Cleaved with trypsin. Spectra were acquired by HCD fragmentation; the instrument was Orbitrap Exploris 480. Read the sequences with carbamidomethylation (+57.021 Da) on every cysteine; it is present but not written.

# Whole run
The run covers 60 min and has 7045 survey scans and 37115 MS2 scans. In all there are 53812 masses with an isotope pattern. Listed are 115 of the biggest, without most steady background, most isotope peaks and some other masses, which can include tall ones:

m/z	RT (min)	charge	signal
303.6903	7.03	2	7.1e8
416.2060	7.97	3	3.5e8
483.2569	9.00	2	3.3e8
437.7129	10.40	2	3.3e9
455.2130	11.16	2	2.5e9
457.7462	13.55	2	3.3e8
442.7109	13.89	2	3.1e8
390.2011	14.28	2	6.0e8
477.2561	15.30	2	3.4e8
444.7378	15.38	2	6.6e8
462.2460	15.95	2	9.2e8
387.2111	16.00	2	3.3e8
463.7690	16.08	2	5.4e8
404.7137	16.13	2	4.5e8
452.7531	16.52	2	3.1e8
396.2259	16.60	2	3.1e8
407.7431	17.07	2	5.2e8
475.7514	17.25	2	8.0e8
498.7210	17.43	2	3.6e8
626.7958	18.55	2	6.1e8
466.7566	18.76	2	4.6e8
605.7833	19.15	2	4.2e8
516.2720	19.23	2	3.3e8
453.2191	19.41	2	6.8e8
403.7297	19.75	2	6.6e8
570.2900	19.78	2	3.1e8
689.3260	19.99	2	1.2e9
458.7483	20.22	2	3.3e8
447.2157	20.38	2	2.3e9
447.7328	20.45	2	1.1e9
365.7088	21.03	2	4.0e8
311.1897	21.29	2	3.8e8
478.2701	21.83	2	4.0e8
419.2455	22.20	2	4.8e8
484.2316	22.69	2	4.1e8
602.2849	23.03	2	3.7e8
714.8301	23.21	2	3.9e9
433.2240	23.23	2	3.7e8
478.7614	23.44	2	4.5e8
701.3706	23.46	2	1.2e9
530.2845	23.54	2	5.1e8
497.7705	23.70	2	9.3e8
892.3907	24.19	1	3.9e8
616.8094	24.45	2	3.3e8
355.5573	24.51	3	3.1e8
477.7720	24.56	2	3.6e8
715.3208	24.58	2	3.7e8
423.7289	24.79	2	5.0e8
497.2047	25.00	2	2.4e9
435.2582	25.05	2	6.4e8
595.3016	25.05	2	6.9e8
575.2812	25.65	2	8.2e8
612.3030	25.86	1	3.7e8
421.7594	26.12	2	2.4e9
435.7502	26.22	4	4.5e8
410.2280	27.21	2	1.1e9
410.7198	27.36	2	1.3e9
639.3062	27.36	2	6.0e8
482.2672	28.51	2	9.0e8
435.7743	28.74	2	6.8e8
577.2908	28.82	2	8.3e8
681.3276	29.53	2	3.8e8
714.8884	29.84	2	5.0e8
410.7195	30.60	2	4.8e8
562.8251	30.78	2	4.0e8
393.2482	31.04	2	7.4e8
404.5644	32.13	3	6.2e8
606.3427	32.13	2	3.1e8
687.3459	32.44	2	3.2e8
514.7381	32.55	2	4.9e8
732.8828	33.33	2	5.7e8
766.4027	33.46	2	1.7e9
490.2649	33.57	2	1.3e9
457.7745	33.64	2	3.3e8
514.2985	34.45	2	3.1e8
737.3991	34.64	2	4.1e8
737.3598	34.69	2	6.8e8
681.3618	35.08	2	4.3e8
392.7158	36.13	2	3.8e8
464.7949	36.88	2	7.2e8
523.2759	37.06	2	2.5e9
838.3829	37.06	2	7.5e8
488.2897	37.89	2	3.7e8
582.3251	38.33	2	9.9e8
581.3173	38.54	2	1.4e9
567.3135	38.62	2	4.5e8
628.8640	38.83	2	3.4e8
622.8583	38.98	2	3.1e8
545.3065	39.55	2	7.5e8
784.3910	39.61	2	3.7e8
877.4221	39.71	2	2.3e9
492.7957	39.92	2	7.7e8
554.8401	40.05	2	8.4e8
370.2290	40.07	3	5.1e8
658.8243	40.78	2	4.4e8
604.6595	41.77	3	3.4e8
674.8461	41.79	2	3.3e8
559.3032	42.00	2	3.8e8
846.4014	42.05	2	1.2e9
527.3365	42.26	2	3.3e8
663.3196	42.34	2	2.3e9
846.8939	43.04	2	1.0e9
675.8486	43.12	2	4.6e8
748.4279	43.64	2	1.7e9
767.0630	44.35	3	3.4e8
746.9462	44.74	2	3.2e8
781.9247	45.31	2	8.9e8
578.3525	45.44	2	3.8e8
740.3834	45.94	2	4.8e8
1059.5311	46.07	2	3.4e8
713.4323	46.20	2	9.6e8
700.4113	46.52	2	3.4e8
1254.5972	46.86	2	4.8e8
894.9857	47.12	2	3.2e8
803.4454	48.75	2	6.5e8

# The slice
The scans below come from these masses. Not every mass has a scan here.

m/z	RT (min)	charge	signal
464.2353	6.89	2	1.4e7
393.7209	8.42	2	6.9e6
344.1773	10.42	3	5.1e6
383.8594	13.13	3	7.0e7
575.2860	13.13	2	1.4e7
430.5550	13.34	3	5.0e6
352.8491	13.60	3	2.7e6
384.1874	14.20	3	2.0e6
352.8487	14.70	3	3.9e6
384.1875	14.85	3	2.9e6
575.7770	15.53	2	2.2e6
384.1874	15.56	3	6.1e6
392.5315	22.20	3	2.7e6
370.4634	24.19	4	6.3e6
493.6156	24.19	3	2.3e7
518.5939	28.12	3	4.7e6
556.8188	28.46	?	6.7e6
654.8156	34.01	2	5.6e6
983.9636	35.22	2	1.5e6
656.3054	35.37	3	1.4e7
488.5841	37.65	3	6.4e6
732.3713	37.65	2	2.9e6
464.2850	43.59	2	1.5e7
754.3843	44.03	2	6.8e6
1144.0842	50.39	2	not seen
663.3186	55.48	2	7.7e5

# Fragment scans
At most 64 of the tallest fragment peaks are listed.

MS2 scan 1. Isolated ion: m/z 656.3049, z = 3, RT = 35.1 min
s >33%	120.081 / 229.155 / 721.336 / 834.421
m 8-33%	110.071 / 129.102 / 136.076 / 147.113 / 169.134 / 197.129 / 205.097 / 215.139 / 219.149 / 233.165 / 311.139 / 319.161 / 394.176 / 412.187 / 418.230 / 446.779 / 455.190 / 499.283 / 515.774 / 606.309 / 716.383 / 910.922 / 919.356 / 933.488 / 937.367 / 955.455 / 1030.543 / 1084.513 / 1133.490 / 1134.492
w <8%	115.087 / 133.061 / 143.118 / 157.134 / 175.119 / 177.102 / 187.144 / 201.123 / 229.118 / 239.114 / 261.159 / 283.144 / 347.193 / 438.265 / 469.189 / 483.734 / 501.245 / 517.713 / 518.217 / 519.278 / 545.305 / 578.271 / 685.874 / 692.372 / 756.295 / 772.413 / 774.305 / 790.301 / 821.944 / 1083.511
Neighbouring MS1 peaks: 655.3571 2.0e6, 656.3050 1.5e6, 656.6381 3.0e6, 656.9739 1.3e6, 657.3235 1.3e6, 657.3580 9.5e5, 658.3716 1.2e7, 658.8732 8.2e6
Assigned peaks: 147.113 -> y1 | 319.161 -> y3 | 418.230 -> y4 | 519.278 -> y5 | 606.309 -> y6 | 721.336 -> y7 | 834.421 -> y8 | 933.488 -> y9 | 1030.543 -> y10 | 515.774 -> y10 2+ | 205.097 -> b2 | 774.305 -> b7 | 937.367 -> b8 | 469.189 -> b8 2+ | 517.713 -> b9 2+ | 1133.490 -> b10 | 129.102 -> y1-H2O | 756.295 -> b7-H2O | 919.356 -> b8-H2O | 177.102 -> a2 | 169.134 -> int(PV-CO) | 197.129 -> int(PV) | 201.123 -> int(TV) | 229.118 -> int(ID) | 239.114 -> int(HT) | 455.190 -> int(SEHT) | 110.071 -> immonium H | 120.081 -> immonium F | 136.076 -> immonium Y | 518.217 -> b9 2+ isotope | 1134.492 -> b10 isotope
Putative peptide: FGDSEHTYPVIDSTVGDK
Confidence: confident
Competing matches: n/a

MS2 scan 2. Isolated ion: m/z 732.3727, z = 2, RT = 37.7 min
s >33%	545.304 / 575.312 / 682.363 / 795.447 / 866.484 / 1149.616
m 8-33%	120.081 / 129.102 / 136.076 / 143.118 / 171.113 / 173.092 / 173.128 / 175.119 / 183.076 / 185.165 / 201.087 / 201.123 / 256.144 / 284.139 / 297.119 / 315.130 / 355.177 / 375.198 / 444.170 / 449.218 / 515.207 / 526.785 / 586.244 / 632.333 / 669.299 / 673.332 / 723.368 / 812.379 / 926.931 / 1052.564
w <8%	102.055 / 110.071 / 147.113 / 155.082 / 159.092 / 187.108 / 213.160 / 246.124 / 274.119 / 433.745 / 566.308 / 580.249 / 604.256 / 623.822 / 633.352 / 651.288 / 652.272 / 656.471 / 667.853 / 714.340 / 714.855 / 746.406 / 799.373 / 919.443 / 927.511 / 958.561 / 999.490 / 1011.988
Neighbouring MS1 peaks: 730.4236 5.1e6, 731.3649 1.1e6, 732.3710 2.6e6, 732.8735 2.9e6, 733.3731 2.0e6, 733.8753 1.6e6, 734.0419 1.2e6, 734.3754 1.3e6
Assigned peaks: 175.119 -> y1 | 375.198 -> y3 | 545.304 -> y5 | 682.363 -> y6 | 795.447 -> y7 | 866.484 -> y8 | 433.745 -> y8 2+ | 1052.564 -> y9 | 526.785 -> y9 2+ | 1149.616 -> y10 | 575.312 -> y10 2+ | 632.333 -> y11 2+ | 667.853 -> y12 2+ | 201.087 -> b2 | 315.130 -> b3 | 669.299 -> b6 | 919.443 -> b8 | 566.308 -> y10-H2O 2+ | 623.822 -> y11-NH3 2+ | 183.076 -> b2-H2O | 297.119 -> b3-H2O | 580.249 -> b5-H2O | 651.288 -> b6-H2O | 652.272 -> b6-NH3 | 102.055 -> a1 | 173.092 -> a2 | 723.368 -> p-H2O 2+ | 143.118 -> int(GI-CO) | 171.113 -> int(GI) | 256.144 -> int(PW-CO) | 284.139 -> int(PW) | 355.177 -> int(PWA) | 110.071 -> immonium H | 159.092 -> immonium W
Putative peptide: EANPWALHGIAER
Confidence: confident
Competing matches: n/a

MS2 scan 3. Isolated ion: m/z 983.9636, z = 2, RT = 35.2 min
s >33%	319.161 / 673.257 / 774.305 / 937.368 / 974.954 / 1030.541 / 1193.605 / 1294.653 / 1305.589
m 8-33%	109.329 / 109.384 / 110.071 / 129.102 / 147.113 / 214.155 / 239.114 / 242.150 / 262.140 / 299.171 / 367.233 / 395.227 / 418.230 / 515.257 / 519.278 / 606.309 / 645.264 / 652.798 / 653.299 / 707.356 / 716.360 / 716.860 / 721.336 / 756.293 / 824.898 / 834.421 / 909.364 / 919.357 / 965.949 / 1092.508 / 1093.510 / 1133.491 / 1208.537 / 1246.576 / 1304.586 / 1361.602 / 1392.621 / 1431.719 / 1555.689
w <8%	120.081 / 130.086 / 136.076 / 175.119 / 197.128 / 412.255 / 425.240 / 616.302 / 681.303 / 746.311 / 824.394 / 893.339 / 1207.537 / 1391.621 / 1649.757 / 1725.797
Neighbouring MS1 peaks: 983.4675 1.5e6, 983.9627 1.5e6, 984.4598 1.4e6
Same neutral mass as scan 1, at another charge and at about the same time. Recurring here: scan 1's y1, y3, y4, y5, y6, y7, y8 and y10.
Assigned peaks: 147.113 -> y1 | 262.140 -> y2 | 319.161 -> y3 | 418.230 -> y4 | 519.278 -> y5 | 606.309 -> y6 | 721.336 -> y7 | 834.421 -> y8 | 1030.541 -> y10 | 1193.605 -> y11 | 1294.653 -> y12 | 1431.719 -> y13 | 716.360 -> y13 2+ | 824.394 -> y15 2+ | 673.257 -> b6 | 774.305 -> b7 | 937.368 -> b8 | 1133.491 -> b10 | 1246.576 -> b11 | 1361.602 -> b12 | 681.303 -> b12 2+ | 129.102 -> y1-H2O | 130.086 -> y1-NH3 | 707.356 -> y13-H2O 2+ | 756.293 -> b7-H2O | 919.357 -> b8-H2O | 645.264 -> a6 | 746.311 -> a7 | 974.954 -> p-H2O 2+ | 197.128 -> int(PV) | 239.114 -> int(HT) | 425.240 -> int(PVID) | 110.071 -> immonium H | 120.081 -> immonium F | 136.076 -> immonium Y | 716.860 -> y13 2+ isotope | 824.898 -> y15 2+ isotope
Putative peptide: FGDSEHTYPVIDSTVGDK
Confidence: fairly confident
Competing matches: n/a

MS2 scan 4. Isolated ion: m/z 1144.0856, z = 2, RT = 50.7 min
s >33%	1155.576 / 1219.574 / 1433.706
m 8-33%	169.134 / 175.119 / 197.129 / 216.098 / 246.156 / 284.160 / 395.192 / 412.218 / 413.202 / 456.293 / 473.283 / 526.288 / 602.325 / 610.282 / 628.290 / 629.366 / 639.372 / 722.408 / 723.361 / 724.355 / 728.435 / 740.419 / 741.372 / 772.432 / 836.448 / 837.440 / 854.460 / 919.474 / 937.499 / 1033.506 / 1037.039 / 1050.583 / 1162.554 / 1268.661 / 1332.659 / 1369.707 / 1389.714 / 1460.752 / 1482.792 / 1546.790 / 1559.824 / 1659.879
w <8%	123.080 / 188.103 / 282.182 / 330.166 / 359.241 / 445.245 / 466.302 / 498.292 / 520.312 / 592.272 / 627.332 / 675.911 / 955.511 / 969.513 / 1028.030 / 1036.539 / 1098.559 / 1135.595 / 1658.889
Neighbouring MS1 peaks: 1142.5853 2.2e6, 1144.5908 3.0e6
Assigned peaks: 175.119 -> y1 | 246.156 -> y2 | 359.241 -> y3 | 473.283 -> y4 | 602.325 -> y5 | 772.432 -> y7 | 919.474 -> y8 | 1033.506 -> y9 | 1162.554 -> y10 | 1219.574 -> y11 | 1332.659 -> y12 | 1433.706 -> y13 | 1546.790 -> y14 | 1659.879 -> y15 | 1036.539 -> y19 2+ | 216.098 -> b2 | 412.218 -> b4 | 628.290 -> b6 | 741.372 -> b7 | 854.460 -> b8 | 955.511 -> b9 | 969.513 -> y9-CH4SO | 1098.559 -> y10-CH4SO | 1155.576 -> y11-CH4SO | 1268.661 -> y12-CH4SO | 1369.707 -> y13-CH4SO | 1482.792 -> y14-CH4SO | 1028.030 -> y19-NH3 2+ | 395.192 -> b4-NH3 | 723.361 -> b7-H2O | 724.355 -> b7-NH3 | 836.448 -> b8-H2O | 837.440 -> b8-NH3 | 937.499 -> b9-H2O | 1050.583 -> b10-H2O | 188.103 -> a2 | 169.134 -> int(PV-CO) | 197.129 -> int(PV) | 284.160 -> int(PVS) | 330.166 -> int(SEL) | 413.202 -> int(PVSE) | 526.288 -> int(PVSEL) | 639.372 -> int(PVSELI) | 1037.039 -> y19 2+ isotope
Putative peptide: NTPVSELITLGENM(+15.99)GLENLAR
Confidence: confident
Competing matches: n/a

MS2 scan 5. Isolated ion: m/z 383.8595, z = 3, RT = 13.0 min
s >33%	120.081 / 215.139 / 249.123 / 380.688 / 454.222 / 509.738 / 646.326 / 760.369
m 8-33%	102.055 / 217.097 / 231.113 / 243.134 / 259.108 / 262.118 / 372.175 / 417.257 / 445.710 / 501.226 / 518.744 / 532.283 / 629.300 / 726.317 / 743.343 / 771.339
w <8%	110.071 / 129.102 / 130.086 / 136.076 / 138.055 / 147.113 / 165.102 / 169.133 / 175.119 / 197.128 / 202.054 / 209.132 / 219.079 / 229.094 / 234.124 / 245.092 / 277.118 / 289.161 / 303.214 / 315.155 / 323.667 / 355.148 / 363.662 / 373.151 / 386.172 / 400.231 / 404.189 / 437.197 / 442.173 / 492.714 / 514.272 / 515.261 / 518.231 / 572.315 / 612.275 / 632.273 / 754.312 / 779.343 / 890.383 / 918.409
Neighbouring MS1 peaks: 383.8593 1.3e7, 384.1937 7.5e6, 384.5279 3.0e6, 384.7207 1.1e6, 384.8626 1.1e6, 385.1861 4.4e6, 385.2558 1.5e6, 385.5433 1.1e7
Assigned peaks: 147.113 -> y1 | 303.214 -> y2 | 417.257 -> y3 | 209.132 -> y3 2+ | 532.283 -> y4 | 646.326 -> y5 | 323.667 -> y5 2+ | 760.369 -> y6 | 380.688 -> y6 2+ | 454.222 -> y7 2+ | 518.744 -> y8 2+ | 243.134 -> b2 | 129.102 -> y1-H2O | 130.086 -> y1-NH3 | 400.231 -> y3-NH3 | 514.272 -> y4-H2O | 515.261 -> y4-NH3 | 629.300 -> y5-NH3 | 315.155 -> y5-NH3 2+ | 743.343 -> y6-NH3 | 372.175 -> y6-NH3 2+ | 445.710 -> y7-NH3 2+ | 509.738 -> y8-H2O 2+ | 215.139 -> a2 | 229.094 -> int(NN) | 234.124 -> int(FN-CO) | 249.123 -> int(EF-CO) | 259.108 -> int(EF-H2O) | 262.118 -> int(FN) | 277.118 -> int(EF) | 102.055 -> immonium E | 120.081 -> immonium F
Putative peptide: LEFNNDNRK
Confidence: confident
Competing matches: n/a

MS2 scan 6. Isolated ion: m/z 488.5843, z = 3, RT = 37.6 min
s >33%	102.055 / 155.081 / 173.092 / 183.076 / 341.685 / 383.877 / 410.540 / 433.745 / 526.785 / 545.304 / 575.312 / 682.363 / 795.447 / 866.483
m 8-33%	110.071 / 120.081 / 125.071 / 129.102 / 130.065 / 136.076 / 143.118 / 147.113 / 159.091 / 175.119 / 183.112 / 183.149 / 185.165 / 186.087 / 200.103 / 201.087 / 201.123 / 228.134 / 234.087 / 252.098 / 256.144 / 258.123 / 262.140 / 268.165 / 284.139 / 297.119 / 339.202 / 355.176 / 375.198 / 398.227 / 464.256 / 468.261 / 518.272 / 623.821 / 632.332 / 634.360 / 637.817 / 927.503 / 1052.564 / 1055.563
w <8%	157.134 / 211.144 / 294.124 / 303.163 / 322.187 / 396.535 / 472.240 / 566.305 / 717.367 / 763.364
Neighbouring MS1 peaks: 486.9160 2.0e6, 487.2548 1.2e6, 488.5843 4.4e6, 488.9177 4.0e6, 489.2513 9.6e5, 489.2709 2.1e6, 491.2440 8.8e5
The same neutral mass as scan 2, in a different charge state and at about the same time. The peaks in common include that scan's y6, y7, y8, y8 2+, y9, y9 2+, y10 2+ and y11 2+.
Assigned peaks: 175.119 -> y1 | 375.198 -> y3 | 545.304 -> y5 | 682.363 -> y6 | 341.685 -> y6 2+ | 795.447 -> y7 | 398.227 -> y7 2+ | 866.483 -> y8 | 433.745 -> y8 2+ | 1052.564 -> y9 | 526.785 -> y9 2+ | 575.312 -> y10 2+ | 383.877 -> y10 3+ | 632.332 -> y11 2+ | 201.087 -> b2 | 518.272 -> y9-NH3 2+ | 566.305 -> y10-H2O 2+ | 623.821 -> y11-NH3 2+ | 183.076 -> b2-H2O | 297.119 -> b3-H2O | 102.055 -> a1 | 173.092 -> a2 | 186.087 -> int(AN) | 256.144 -> int(PW-CO) | 258.123 -> int(WA) | 284.139 -> int(PW) | 322.187 -> int(ALH) | 355.176 -> int(PWA) | 468.261 -> int(PWAL) | 110.071 -> immonium H | 159.091 -> immonium W
Putative peptide: EANPWALHGIAER
Confidence: confident
Competing matches: n/a

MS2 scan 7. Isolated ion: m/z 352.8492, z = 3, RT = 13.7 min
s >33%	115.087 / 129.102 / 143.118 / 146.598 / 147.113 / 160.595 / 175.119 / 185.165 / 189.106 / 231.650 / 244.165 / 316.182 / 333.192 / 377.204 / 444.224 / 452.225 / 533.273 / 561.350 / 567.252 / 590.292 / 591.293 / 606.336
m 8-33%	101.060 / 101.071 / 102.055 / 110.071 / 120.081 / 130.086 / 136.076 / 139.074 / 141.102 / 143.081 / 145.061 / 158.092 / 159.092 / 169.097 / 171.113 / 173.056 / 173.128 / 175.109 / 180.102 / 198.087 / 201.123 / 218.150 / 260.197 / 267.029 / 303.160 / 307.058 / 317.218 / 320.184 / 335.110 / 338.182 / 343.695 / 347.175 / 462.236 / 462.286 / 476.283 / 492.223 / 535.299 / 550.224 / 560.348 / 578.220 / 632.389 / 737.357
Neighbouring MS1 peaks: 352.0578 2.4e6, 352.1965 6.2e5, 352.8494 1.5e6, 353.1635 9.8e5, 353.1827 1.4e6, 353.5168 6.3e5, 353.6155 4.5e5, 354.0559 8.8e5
Assigned peaks: 175.119 -> y1 | 338.182 -> y2 | 452.225 -> y3 | 567.252 -> y4 | 737.357 -> y6 | 320.184 -> b2 | 160.595 -> b2 2+ | 377.204 -> b3 | 189.106 -> b3 2+ | 303.160 -> b5 2+ | 158.092 -> y1-NH3 | 550.224 -> y4-NH3 | 180.102 -> b3-H2O 2+ | 347.175 -> p-NH3 3+ | 110.071 -> immonium H | 136.076 -> immonium Y
Putative peptide: (+26.02)-RHGLDNYR
Confidence: fairly confident
Competing matches: n/a

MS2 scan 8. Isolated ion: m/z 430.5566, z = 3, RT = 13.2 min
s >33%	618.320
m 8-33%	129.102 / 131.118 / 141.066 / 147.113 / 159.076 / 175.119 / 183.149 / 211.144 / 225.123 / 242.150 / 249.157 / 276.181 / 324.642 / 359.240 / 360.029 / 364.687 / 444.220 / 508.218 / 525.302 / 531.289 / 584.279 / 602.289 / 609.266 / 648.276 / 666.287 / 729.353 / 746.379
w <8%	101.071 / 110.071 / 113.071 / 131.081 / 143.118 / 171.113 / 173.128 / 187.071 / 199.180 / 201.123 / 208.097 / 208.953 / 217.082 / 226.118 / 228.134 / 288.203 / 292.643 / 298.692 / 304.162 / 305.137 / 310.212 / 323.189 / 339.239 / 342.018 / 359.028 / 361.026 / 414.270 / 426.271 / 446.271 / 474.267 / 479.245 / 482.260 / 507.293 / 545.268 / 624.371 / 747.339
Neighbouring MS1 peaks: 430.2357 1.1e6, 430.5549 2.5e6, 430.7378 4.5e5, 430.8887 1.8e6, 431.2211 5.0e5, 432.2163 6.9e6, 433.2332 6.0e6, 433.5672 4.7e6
Assigned peaks: 175.119 -> y1 | 304.162 -> y2 | 508.218 -> y4 | 609.266 -> y5 | 305.137 -> y5 2+ | 666.287 -> y6 | 187.071 -> b2 | 525.302 -> b5 | 624.371 -> b6 | 444.220 -> y4-CH4SO | 545.268 -> y5-CH4SO | 602.289 -> y6-CH4SO | 648.276 -> y6-H2O | 324.642 -> y6-H2O 2+ | 747.339 -> y7-H2O | 479.245 -> y9-H2O 2+ | 507.293 -> b5-H2O | 159.076 -> a2 | 310.212 -> int(PLV) | 339.239 -> int(KPL)
Putative peptide: ADKPLVGTGM(+15.99)ER
Confidence: confident
Competing matches: n/a

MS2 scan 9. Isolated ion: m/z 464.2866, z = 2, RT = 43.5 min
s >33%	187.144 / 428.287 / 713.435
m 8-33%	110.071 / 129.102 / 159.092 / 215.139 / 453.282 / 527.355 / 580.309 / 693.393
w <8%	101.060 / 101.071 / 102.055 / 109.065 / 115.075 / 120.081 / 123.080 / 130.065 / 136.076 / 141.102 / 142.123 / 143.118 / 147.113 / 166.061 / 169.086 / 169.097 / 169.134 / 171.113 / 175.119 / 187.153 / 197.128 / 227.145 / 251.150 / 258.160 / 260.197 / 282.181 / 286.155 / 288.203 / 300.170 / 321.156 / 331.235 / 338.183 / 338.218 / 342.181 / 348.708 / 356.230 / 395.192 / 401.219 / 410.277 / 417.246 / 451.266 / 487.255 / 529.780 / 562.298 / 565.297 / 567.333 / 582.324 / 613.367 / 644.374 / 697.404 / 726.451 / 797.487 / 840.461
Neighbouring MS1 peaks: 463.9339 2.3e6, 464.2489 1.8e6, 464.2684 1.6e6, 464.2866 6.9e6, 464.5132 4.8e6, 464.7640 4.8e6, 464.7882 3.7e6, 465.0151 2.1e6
Assigned peaks: 147.113 -> y1 | 260.197 -> y2 | 331.235 -> y3 | 428.287 -> y4 | 527.355 -> y5 | 713.435 -> y6 | 215.139 -> b2 | 401.219 -> b3 | 129.102 -> y1-H2O | 410.277 -> y4-H2O | 348.708 -> y6-NH3 2+ | 197.128 -> b2-H2O | 187.144 -> a2 | 141.102 -> int(PA-CO) | 169.097 -> int(PA) | 258.160 -> int(WV-CO) | 282.181 -> int(PAL) | 286.155 -> int(WV) | 300.170 -> int(LW) | 159.092 -> immonium W
Putative peptide: TLWVPALK
Confidence: confident
Competing matches: n/a
Probably mixed in: NKLPPFIEIYR, charge 3, m/z 463.93; its peaks: 175.119 -> y1 | 338.183 -> y2 | 356.230 -> b3 | 451.266 -> y3 | 453.282 -> b4 | 580.309 -> y4 | 693.393 -> y5 | 697.404 -> b6 | 840.461 -> y6

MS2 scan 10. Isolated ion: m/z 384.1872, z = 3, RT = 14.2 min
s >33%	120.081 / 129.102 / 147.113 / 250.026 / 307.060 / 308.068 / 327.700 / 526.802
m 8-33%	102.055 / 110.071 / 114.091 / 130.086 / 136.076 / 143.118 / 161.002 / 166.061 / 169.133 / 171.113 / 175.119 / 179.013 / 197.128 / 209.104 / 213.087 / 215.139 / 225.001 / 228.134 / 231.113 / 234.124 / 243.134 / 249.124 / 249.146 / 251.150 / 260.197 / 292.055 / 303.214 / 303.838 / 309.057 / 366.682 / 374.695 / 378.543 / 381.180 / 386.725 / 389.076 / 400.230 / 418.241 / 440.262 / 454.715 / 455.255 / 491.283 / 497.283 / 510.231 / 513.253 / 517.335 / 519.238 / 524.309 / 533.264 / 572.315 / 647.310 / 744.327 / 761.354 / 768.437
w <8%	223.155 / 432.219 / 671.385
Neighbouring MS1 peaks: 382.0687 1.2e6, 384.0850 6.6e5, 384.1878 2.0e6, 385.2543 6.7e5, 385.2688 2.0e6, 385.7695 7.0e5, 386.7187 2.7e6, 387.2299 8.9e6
Relative to scan 5, the neutral mass is about 0.98 Da heavier. Recurring here: that scan's b2, y1 and y2. Moved by the same mass, divided by the ion's charge: that scan's y3 to 418.241, y4 to 533.264, y5 to 647.310, y6 to 761.354, y6 2+ to 381.180.
Assigned peaks: 147.113 -> y1 | 303.214 -> y2 | 418.241 -> y3 | 533.264 -> y4 | 647.310 -> y5 | 761.354 -> y6 | 381.180 -> y6 2+ | 454.715 -> y7 2+ | 519.238 -> y8 2+ | 243.134 -> b2 | 129.102 -> y1-H2O | 130.086 -> y1-NH3 | 400.230 -> y3-H2O | 744.327 -> y6-NH3 | 510.231 -> y8-H2O 2+ | 215.139 -> a2 | 102.055 -> immonium E | 120.081 -> immonium F
Putative peptide: LEFNNDN(+0.98)RK
Confidence: confident
Competing matches: n/a

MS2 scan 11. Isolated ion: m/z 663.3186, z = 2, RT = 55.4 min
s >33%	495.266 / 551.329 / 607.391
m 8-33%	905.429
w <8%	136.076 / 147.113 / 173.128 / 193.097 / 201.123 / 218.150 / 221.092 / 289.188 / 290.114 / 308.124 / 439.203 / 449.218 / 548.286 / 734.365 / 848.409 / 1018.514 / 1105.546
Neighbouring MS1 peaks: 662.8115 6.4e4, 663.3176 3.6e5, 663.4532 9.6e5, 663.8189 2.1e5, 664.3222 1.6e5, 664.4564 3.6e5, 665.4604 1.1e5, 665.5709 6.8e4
Assigned peaks: 147.113 -> y1 | 218.150 -> y2 | 289.188 -> y3 | 449.218 -> y4 | 548.286 -> y5 | 734.365 -> y6 | 848.409 -> y7 | 905.429 -> y8 | 1018.514 -> y9 | 1105.546 -> y10 | 221.092 -> b2 | 308.124 -> b3 | 201.123 -> y2-NH3 | 290.114 -> b3-H2O | 193.097 -> a2 | 136.076 -> immonium Y
Putative peptide: GYSLGNWVCAAK
Confidence: confident
Competing matches: n/a

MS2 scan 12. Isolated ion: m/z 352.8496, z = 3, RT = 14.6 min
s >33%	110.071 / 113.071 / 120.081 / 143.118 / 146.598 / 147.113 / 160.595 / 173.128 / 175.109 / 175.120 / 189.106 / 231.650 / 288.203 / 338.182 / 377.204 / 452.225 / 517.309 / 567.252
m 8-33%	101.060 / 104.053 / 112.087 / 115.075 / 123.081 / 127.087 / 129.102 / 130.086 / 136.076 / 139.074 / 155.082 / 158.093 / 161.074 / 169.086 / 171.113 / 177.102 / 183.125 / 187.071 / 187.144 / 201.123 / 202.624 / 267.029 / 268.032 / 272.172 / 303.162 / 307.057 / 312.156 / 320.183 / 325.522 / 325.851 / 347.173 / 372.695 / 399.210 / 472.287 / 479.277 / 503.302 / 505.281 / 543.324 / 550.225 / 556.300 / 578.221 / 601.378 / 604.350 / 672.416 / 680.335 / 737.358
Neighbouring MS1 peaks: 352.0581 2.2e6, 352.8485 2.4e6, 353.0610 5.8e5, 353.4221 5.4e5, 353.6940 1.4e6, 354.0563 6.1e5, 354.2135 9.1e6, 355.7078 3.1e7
Same precursor as scan 7. The peaks in common include that scan's b3, b3 2+, b5 2+, y1, y2, y3, y4 and y6.
Assigned peaks: 175.120 -> y1 | 338.182 -> y2 | 452.225 -> y3 | 567.252 -> y4 | 680.335 -> y5 | 737.358 -> y6 | 183.125 -> b1 | 320.183 -> b2 | 160.595 -> b2 2+ | 377.204 -> b3 | 189.106 -> b3 2+ | 303.162 -> b5 2+ | 158.093 -> y1-NH3 | 550.225 -> y4-NH3 | 347.173 -> p-NH3 3+ | 110.071 -> immonium H | 112.087 -> immonium R-NH3 | 136.076 -> immonium Y
Putative peptide: (+26.02)-RHGLDNYR
Confidence: fairly confident
Competing matches: n/a

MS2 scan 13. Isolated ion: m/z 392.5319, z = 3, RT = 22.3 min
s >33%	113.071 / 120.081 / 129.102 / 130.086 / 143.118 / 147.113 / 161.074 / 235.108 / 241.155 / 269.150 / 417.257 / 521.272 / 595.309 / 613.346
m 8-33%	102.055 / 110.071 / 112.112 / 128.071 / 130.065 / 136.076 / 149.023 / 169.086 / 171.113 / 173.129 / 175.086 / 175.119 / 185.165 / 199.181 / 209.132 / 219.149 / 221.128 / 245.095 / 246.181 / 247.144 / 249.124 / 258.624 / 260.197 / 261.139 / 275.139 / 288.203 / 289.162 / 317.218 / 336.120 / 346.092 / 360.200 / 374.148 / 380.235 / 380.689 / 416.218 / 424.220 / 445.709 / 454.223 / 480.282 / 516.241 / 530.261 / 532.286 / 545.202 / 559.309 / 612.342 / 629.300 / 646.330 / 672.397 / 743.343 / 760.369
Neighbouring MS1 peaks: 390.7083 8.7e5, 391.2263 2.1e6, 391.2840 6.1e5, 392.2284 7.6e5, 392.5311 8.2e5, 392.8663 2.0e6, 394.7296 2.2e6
Against scan 5, the neutral mass is about 26.02 Da heavier. Shared peaks include that scan's y1, y3, y3 2+, y4, y5, y6, y6 2+ and y7 2+. Moved by the same mass: scan 5's b2 to 269.150.
Assigned peaks: 147.113 -> y1 | 417.257 -> y3 | 209.132 -> y3 2+ | 532.286 -> y4 | 646.330 -> y5 | 760.369 -> y6 | 380.689 -> y6 2+ | 454.223 -> y7 2+ | 269.150 -> b2 | 416.218 -> b3 | 530.261 -> b4 | 129.102 -> y1-H2O | 130.086 -> y1-NH3 | 629.300 -> y5-NH3 | 743.343 -> y6-NH3 | 445.709 -> y7-NH3 2+ | 112.112 -> a1 | 241.155 -> a2 | 102.055 -> immonium E | 120.081 -> immonium F
Putative peptide: (+26.02)-LEFNNDNRK
Confidence: fairly confident
Competing matches: n/a

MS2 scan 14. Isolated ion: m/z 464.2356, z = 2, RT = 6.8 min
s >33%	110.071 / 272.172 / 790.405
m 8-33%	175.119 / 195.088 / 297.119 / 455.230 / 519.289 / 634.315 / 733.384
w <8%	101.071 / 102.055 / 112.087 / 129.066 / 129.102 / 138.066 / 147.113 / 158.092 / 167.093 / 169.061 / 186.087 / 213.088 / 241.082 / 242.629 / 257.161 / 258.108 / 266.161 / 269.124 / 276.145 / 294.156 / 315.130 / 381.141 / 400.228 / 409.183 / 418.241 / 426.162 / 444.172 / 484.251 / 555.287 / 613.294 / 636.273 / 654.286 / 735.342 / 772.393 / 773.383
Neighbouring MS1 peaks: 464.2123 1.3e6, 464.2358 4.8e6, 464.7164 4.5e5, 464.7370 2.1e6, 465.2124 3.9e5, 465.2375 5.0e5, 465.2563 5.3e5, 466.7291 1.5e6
Assigned peaks: 175.119 -> y1 | 418.241 -> y4 | 519.289 -> y5 | 634.315 -> y6 | 733.384 -> y7 | 790.405 -> y8 | 195.088 -> b2 | 294.156 -> b3 | 409.183 -> b4 | 654.286 -> b7 | 158.092 -> y1-NH3 | 257.161 -> y2-NH3 | 400.228 -> y4-H2O | 772.393 -> y8-H2O | 773.383 -> y8-NH3 | 276.145 -> b3-H2O | 636.273 -> b7-H2O | 735.342 -> b8-H2O | 167.093 -> a2 | 266.161 -> a3 | 455.230 -> p-H2O 2+ | 110.071 -> immonium H | 112.087 -> immonium R-NH3
Putative peptide: HGVDTGSVR
Confidence: confident
Competing matches: n/a
Probably mixed in: EGQEPDPR, charge 2, m/z 464.21; its peaks: 272.172 -> y2 | 315.130 -> b3 | 444.172 -> b4 | 484.251 -> y4 | 613.294 -> y5

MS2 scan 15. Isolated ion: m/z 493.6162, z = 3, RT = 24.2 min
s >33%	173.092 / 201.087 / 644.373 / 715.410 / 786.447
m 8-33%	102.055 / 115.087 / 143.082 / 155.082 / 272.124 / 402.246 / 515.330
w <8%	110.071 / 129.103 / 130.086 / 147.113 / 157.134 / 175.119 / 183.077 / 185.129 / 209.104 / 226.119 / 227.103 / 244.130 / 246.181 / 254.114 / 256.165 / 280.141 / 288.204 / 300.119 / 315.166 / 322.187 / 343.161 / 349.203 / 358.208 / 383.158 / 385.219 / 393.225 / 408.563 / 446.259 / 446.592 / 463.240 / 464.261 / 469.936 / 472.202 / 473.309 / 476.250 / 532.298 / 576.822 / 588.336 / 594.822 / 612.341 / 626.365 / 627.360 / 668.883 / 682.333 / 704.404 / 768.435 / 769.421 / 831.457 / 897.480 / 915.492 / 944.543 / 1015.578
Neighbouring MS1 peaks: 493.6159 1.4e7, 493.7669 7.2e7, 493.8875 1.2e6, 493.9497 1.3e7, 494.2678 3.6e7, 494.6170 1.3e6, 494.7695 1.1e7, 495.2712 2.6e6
Assigned peaks: 147.113 -> y1 | 246.181 -> y2 | 473.309 -> y4 | 588.336 -> y5 | 831.457 -> y7 | 944.543 -> y8 | 1015.578 -> y9 | 576.822 -> y10 2+ | 612.341 -> y11 2+ | 408.563 -> y11 3+ | 668.883 -> y12 2+ | 704.404 -> y13 2+ | 469.936 -> y13 3+ | 143.082 -> b2 | 256.165 -> b3 | 464.261 -> b5 | 446.259 -> b9 2+ | 129.103 -> y1-H2O | 130.086 -> y1-NH3 | 115.087 -> a2 | 110.071 -> immonium H
Putative peptide: AAIAHAIDKDNLVK
Confidence: fairly confident
Competing matches: n/a
Probably mixed in: AEAAEINLR, charge 2, m/z 493.77; its peaks: 175.119 -> y1 | 201.087 -> b2 | 272.124 -> b3 | 288.204 -> y2 | 343.161 -> b4 | 402.246 -> y3 | 472.202 -> b5 | 515.330 -> y4 | 644.373 -> y5 | 715.410 -> y6 | 786.447 -> y7 | 915.492 -> y8

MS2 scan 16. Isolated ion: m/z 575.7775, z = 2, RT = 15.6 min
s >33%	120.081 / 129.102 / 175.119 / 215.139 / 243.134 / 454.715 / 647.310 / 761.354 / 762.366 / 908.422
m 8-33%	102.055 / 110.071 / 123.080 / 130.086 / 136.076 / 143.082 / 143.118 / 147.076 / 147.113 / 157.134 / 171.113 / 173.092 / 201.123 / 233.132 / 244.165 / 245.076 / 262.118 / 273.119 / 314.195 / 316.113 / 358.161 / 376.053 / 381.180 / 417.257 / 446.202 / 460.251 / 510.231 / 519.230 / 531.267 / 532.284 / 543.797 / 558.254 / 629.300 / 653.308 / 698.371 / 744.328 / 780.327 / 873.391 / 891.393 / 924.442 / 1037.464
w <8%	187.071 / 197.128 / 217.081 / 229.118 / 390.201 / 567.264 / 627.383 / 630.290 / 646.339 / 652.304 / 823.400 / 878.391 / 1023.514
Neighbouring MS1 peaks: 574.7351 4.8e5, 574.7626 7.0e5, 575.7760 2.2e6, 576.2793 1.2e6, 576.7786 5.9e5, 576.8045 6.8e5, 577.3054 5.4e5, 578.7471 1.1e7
Same neutral mass as scan 10, at another charge. A modification may sit on another residue here, which would move the fragments between the two sites. The peaks in common include scan 10's b2, y1, y5, y6, y6 2+ and y7 2+.
Assigned peaks: 147.113 -> y1 | 417.257 -> y3 | 532.284 -> y4 | 647.310 -> y5 | 761.354 -> y6 | 381.180 -> y6 2+ | 908.422 -> y7 | 454.715 -> y7 2+ | 1037.464 -> y8 | 243.134 -> b2 | 390.201 -> b3 | 129.102 -> y1-H2O | 130.086 -> y1-NH3 | 629.300 -> y5-H2O | 630.290 -> y5-NH3 | 744.328 -> y6-NH3 | 891.393 -> y7-NH3 | 446.202 -> y7-NH3 2+ | 510.231 -> y8-H2O 2+ | 215.139 -> a2 | 567.264 -> p-NH3 2+ | 262.118 -> int(FN) | 102.055 -> immonium E | 120.081 -> immonium F
Putative peptide: LEFNN(+0.98)DNRK
Confidence: confident
Competing matches: n/a

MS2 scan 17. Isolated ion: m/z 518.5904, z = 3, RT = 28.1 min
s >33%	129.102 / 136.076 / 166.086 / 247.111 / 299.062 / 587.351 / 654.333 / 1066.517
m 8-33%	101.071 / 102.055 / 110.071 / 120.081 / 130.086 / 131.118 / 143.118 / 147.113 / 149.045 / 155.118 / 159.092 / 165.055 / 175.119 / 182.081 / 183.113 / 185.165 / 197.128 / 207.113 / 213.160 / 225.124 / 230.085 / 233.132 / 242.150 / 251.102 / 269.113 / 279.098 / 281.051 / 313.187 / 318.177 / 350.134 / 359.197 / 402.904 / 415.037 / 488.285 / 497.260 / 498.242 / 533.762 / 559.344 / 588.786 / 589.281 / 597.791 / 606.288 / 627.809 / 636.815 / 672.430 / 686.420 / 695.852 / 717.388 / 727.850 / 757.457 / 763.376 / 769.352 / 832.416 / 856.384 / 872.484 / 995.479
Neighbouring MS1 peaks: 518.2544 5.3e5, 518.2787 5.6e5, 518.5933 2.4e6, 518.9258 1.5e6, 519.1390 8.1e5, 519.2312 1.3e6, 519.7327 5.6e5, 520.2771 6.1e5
Assigned peaks: 147.113 -> y1 | 717.388 -> y6 | 359.197 -> y6 2+ | 832.416 -> y7 | 995.479 -> y8 | 498.242 -> y8 2+ | 1066.517 -> y9 | 533.762 -> y9 2+ | 597.791 -> y10 2+ | 654.333 -> y11 2+ | 727.850 -> y12 2+ | 247.111 -> b2 | 129.102 -> y1-H2O | 130.086 -> y1-NH3 | 588.786 -> y10-H2O 2+ | 589.281 -> y10-NH3 2+ | 695.852 -> y12-CH4SO 2+ | 183.113 -> b2-CH4SO | 497.260 -> p-CH4SO 3+ | 313.187 -> int(LQA) | 350.134 -> int(AYD) | 101.071 -> immonium Q | 102.055 -> immonium E | 136.076 -> immonium Y
Putative peptide: VM(+15.99)LQAYDEGRLDK
Confidence: confident
Competing matches: n/a

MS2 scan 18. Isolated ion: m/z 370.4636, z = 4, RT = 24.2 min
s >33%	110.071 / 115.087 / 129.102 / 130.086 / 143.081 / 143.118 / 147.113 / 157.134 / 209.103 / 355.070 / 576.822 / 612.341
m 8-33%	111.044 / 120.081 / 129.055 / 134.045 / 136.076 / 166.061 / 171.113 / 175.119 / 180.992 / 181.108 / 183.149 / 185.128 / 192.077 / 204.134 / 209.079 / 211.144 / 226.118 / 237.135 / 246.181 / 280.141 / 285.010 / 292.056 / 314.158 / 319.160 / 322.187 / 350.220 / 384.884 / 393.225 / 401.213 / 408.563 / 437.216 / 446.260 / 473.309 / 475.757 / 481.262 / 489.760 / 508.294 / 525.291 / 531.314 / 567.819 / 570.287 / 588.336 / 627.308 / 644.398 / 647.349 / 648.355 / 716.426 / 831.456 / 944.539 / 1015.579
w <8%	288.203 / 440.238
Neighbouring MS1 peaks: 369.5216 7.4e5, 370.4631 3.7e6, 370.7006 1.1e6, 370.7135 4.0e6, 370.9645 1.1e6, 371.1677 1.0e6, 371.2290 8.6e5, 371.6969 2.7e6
The same neutral mass as scan 15, in a different charge state and at about the same time. Recurring here: that scan's y4, y5, y7, y8, y9, y10 2+, y11 2+ and y11 3+.
Assigned peaks: 147.113 -> y1 | 246.181 -> y2 | 473.309 -> y4 | 588.336 -> y5 | 716.426 -> y6 | 831.456 -> y7 | 944.539 -> y8 | 1015.579 -> y9 | 508.294 -> y9 2+ | 576.822 -> y10 2+ | 384.884 -> y10 3+ | 612.341 -> y11 2+ | 408.563 -> y11 3+ | 143.081 -> b2 | 446.260 -> b9 2+ | 129.102 -> y1-H2O | 130.086 -> y1-NH3 | 567.819 -> y10-H2O 2+ | 115.087 -> a2 | 280.141 -> int(AHA) | 322.187 -> int(IAH) | 393.225 -> int(AIAH) | 437.216 -> int(HAID) | 110.071 -> immonium H
Putative peptide: AAIAHAIDKDNLVK
Confidence: confident
Competing matches: n/a

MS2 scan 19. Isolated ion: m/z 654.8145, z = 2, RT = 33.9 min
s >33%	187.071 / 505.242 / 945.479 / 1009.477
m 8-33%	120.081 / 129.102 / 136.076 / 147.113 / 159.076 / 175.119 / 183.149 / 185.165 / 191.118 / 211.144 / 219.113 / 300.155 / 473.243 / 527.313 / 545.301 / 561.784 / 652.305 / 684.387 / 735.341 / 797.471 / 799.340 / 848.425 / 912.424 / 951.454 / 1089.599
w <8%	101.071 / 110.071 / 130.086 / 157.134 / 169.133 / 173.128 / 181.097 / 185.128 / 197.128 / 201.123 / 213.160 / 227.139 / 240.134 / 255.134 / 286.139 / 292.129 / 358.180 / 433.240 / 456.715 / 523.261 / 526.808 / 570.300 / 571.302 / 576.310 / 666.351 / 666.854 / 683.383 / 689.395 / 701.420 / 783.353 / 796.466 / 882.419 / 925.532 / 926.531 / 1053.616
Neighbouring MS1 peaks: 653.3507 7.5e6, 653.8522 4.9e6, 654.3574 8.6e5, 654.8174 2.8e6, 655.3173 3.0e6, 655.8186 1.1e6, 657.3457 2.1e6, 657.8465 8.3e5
Assigned peaks: 175.119 -> y1 | 523.261 -> y4 | 652.305 -> y5 | 799.340 -> y6 | 912.424 -> y7 | 456.715 -> y7 2+ | 1009.477 -> y8 | 505.242 -> y8 2+ | 561.784 -> y9 2+ | 187.071 -> b2 | 300.155 -> b3 | 735.341 -> y6-CH4SO | 848.425 -> y7-CH4SO | 945.479 -> y8-CH4SO | 473.243 -> y8-CH4SO 2+ | 159.076 -> a2 | 157.134 -> int(AL-CO) | 183.149 -> int(LP-CO) | 185.128 -> int(AL) | 211.144 -> int(LP) | 358.180 -> int(PLM(+15.99)) | 136.076 -> immonium Y
Putative peptide: DALPLM(+15.99)ENAYR
Confidence: confident
Competing matches: n/a

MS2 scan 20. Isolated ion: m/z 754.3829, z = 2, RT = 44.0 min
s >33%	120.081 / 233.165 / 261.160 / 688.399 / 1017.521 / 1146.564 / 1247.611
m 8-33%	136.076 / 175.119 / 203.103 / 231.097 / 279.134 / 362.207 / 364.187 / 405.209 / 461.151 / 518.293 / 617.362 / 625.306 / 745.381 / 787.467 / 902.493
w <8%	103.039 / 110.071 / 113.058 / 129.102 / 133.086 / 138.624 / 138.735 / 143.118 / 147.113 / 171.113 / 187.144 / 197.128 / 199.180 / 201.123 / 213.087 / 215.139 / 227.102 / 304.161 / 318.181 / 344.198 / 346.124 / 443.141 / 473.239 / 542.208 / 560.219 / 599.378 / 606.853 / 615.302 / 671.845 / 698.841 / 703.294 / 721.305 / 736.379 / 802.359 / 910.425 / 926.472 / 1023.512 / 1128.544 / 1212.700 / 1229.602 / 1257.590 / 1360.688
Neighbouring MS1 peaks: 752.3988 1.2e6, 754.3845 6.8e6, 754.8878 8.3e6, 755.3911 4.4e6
Assigned peaks: 175.119 -> y1 | 304.161 -> y2 | 405.209 -> y3 | 518.293 -> y4 | 617.362 -> y5 | 688.399 -> y6 | 787.467 -> y7 | 902.493 -> y8 | 1017.521 -> y9 | 1146.564 -> y10 | 1247.611 -> y11 | 1360.688 -> y12 | 261.160 -> b2 | 362.207 -> b3 | 721.305 -> b6 | 1128.544 -> y10-H2O | 1229.602 -> y11-H2O | 615.302 -> y11-H2O 2+ | 671.845 -> y12-H2O 2+ | 344.198 -> b3-H2O | 473.239 -> b4-H2O | 703.294 -> b6-H2O | 802.359 -> b7-H2O | 233.165 -> a2 | 745.381 -> p-H2O 2+ | 143.118 -> int(VA-CO) | 171.113 -> int(VA) | 187.144 -> int(LT-CO) | 197.128 -> int(LT-H2O) | 203.103 -> int(TE-CO) | 213.087 -> int(TE-H2O) | 215.139 -> int(LT) | 231.097 -> int(TE) | 346.124 -> int(TED) | 461.151 -> int(TEDD) | 120.081 -> immonium F
Putative peptide: FLTEDDVAVLTER
Confidence: confident
Competing matches: n/a

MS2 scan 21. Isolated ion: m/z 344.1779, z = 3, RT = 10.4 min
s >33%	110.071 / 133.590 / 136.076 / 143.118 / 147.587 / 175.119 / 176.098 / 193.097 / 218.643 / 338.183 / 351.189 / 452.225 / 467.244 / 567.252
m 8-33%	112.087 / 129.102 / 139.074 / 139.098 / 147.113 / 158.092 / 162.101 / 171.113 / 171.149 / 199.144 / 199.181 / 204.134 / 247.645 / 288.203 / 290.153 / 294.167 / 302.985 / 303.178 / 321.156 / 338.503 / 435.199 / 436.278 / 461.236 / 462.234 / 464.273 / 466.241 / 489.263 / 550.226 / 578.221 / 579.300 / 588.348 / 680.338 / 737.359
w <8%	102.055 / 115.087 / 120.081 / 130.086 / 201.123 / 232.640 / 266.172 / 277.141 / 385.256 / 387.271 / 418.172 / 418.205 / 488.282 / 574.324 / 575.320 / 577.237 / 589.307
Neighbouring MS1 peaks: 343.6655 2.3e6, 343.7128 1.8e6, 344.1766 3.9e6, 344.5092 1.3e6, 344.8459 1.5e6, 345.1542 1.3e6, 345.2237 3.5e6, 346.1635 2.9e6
Compared with scan 7, the neutral mass is about 26.01 Da lighter. Recurring here: that scan's y1, y2, y3, y4 and y6. Moved by the same mass, divided by the ion's charge: scan 7's b2 to 294.167, b2 2+ to 147.587, b3 to 351.189, b3 2+ to 176.098, b5 2+ to 290.153.
Assigned peaks: 175.119 -> y1 | 338.183 -> y2 | 452.225 -> y3 | 567.252 -> y4 | 680.338 -> y5 | 737.359 -> y6 | 294.167 -> b2 | 147.587 -> b2 2+ | 351.189 -> b3 | 176.098 -> b3 2+ | 464.273 -> b4 | 232.640 -> b4 2+ | 579.300 -> b5 | 290.153 -> b5 2+ | 158.092 -> y1-NH3 | 321.156 -> y2-NH3 | 435.199 -> y3-NH3 | 550.226 -> y4-NH3 | 277.141 -> b2-NH3 | 139.074 -> b2-NH3 2+ | 266.172 -> a2 | 436.278 -> a4 | 338.503 -> p-NH3 3+ | 143.118 -> int(GL-CO) | 171.113 -> int(GL) | 110.071 -> immonium H | 112.087 -> immonium R-NH3 | 136.076 -> immonium Y
Putative peptide: RHGLDNYR
Confidence: confident
Competing matches: n/a

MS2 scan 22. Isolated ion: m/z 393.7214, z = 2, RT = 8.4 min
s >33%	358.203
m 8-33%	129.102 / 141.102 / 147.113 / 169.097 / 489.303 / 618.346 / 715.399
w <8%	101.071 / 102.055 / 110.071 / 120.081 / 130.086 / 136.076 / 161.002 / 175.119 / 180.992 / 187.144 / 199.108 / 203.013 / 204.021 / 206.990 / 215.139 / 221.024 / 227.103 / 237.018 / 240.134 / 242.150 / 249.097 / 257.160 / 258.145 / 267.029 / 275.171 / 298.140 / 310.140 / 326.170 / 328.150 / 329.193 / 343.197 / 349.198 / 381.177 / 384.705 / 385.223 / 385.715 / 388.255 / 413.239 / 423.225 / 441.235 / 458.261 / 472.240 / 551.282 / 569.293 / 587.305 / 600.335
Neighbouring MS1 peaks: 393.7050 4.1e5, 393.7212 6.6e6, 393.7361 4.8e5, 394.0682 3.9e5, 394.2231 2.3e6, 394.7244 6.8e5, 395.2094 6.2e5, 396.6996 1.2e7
Assigned peaks: 147.113 -> y1 | 275.171 -> y2 | 388.255 -> y3 | 489.303 -> y4 | 618.346 -> y5 | 715.399 -> y6 | 358.203 -> y6 2+ | 169.097 -> b2 | 298.140 -> b3 | 129.102 -> y1-H2O | 130.086 -> y1-NH3 | 257.160 -> y2-H2O | 258.145 -> y2-NH3 | 600.335 -> y5-H2O | 349.198 -> y6-H2O 2+ | 381.177 -> b4-H2O | 141.102 -> a2 | 187.144 -> int(TL-CO) | 199.108 -> int(PE-CO) | 215.139 -> int(TL) | 227.103 -> int(PE) | 242.150 -> int(LQ) | 310.140 -> int(PET-H2O) | 328.150 -> int(PET) | 343.197 -> int(TLQ) | 441.235 -> int(PETL) | 472.240 -> int(ETLQ) | 569.293 -> int(PETLQ) | 101.071 -> immonium Q | 102.055 -> immonium E
Putative peptide: APETLQK
Confidence: confident
Competing matches: n/a

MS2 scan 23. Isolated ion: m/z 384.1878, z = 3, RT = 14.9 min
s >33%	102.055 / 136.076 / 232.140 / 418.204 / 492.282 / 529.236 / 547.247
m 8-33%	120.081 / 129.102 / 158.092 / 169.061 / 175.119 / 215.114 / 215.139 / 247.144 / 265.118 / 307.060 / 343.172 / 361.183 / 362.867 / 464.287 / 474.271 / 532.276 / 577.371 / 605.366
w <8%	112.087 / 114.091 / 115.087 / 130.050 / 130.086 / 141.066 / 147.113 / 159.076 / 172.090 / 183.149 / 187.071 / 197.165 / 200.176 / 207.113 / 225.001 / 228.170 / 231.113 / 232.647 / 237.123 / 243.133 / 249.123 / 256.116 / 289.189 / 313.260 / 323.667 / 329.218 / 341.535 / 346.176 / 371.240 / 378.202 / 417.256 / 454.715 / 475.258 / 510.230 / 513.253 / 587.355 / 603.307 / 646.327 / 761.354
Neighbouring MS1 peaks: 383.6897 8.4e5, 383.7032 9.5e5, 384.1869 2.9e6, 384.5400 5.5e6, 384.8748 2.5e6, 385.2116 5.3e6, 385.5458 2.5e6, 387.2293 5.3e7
The same neutral mass as scan 16, at another charge. A modification may sit on another residue here, which would move the fragments between the two sites. Recurring here: that scan's b2, y1, y3, y6 and y7 2+.
Assigned peaks: 147.113 -> y1 | 417.256 -> y3 | 646.327 -> y5 | 323.667 -> y5 2+ | 761.354 -> y6 | 454.715 -> y7 2+ | 243.133 -> b2 | 129.102 -> y1-H2O | 130.086 -> y1-NH3 | 510.230 -> y8-H2O 2+ | 215.139 -> a2 | 102.055 -> immonium E | 112.087 -> immonium R-NH3 | 120.081 -> immonium F
Putative peptide: LEFN(+0.98)NDNRK
Confidence: fairly confident
Competing matches: n/a

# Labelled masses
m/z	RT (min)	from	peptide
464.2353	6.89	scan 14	HGVDTGSVR
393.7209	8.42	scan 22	APETLQK
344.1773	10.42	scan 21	RHGLDNYR
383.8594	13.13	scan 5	LEFNNDNRK
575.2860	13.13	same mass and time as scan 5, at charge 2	LEFNNDNRK
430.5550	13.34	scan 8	ADKPLVGTGM(+15.99)ER
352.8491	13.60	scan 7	(+26.02)-RHGLDNYR
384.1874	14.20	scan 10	LEFNNDN(+0.98)RK
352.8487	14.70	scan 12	(+26.02)-RHGLDNYR
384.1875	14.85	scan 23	LEFN(+0.98)NDNRK
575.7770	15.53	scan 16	LEFNN(+0.98)DNRK
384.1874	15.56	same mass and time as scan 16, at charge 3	LEFNN(+0.98)DNRK
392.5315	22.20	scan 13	(+26.02)-LEFNNDNRK
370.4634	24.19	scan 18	AAIAHAIDKDNLVK
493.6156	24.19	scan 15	AAIAHAIDKDNLVK
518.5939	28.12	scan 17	VM(+15.99)LQAYDEGRLDK
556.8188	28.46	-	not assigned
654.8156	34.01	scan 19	DALPLM(+15.99)ENAYR
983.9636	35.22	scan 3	FGDSEHTYPVIDSTVGDK
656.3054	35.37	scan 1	FGDSEHTYPVIDSTVGDK
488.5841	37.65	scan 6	EANPWALHGIAER
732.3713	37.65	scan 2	EANPWALHGIAER
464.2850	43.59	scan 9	TLWVPALK
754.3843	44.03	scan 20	FLTEDDVAVLTER
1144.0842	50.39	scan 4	NTPVSELITLGENM(+15.99)GLENLAR
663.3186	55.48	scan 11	GYSLGNWVCAAK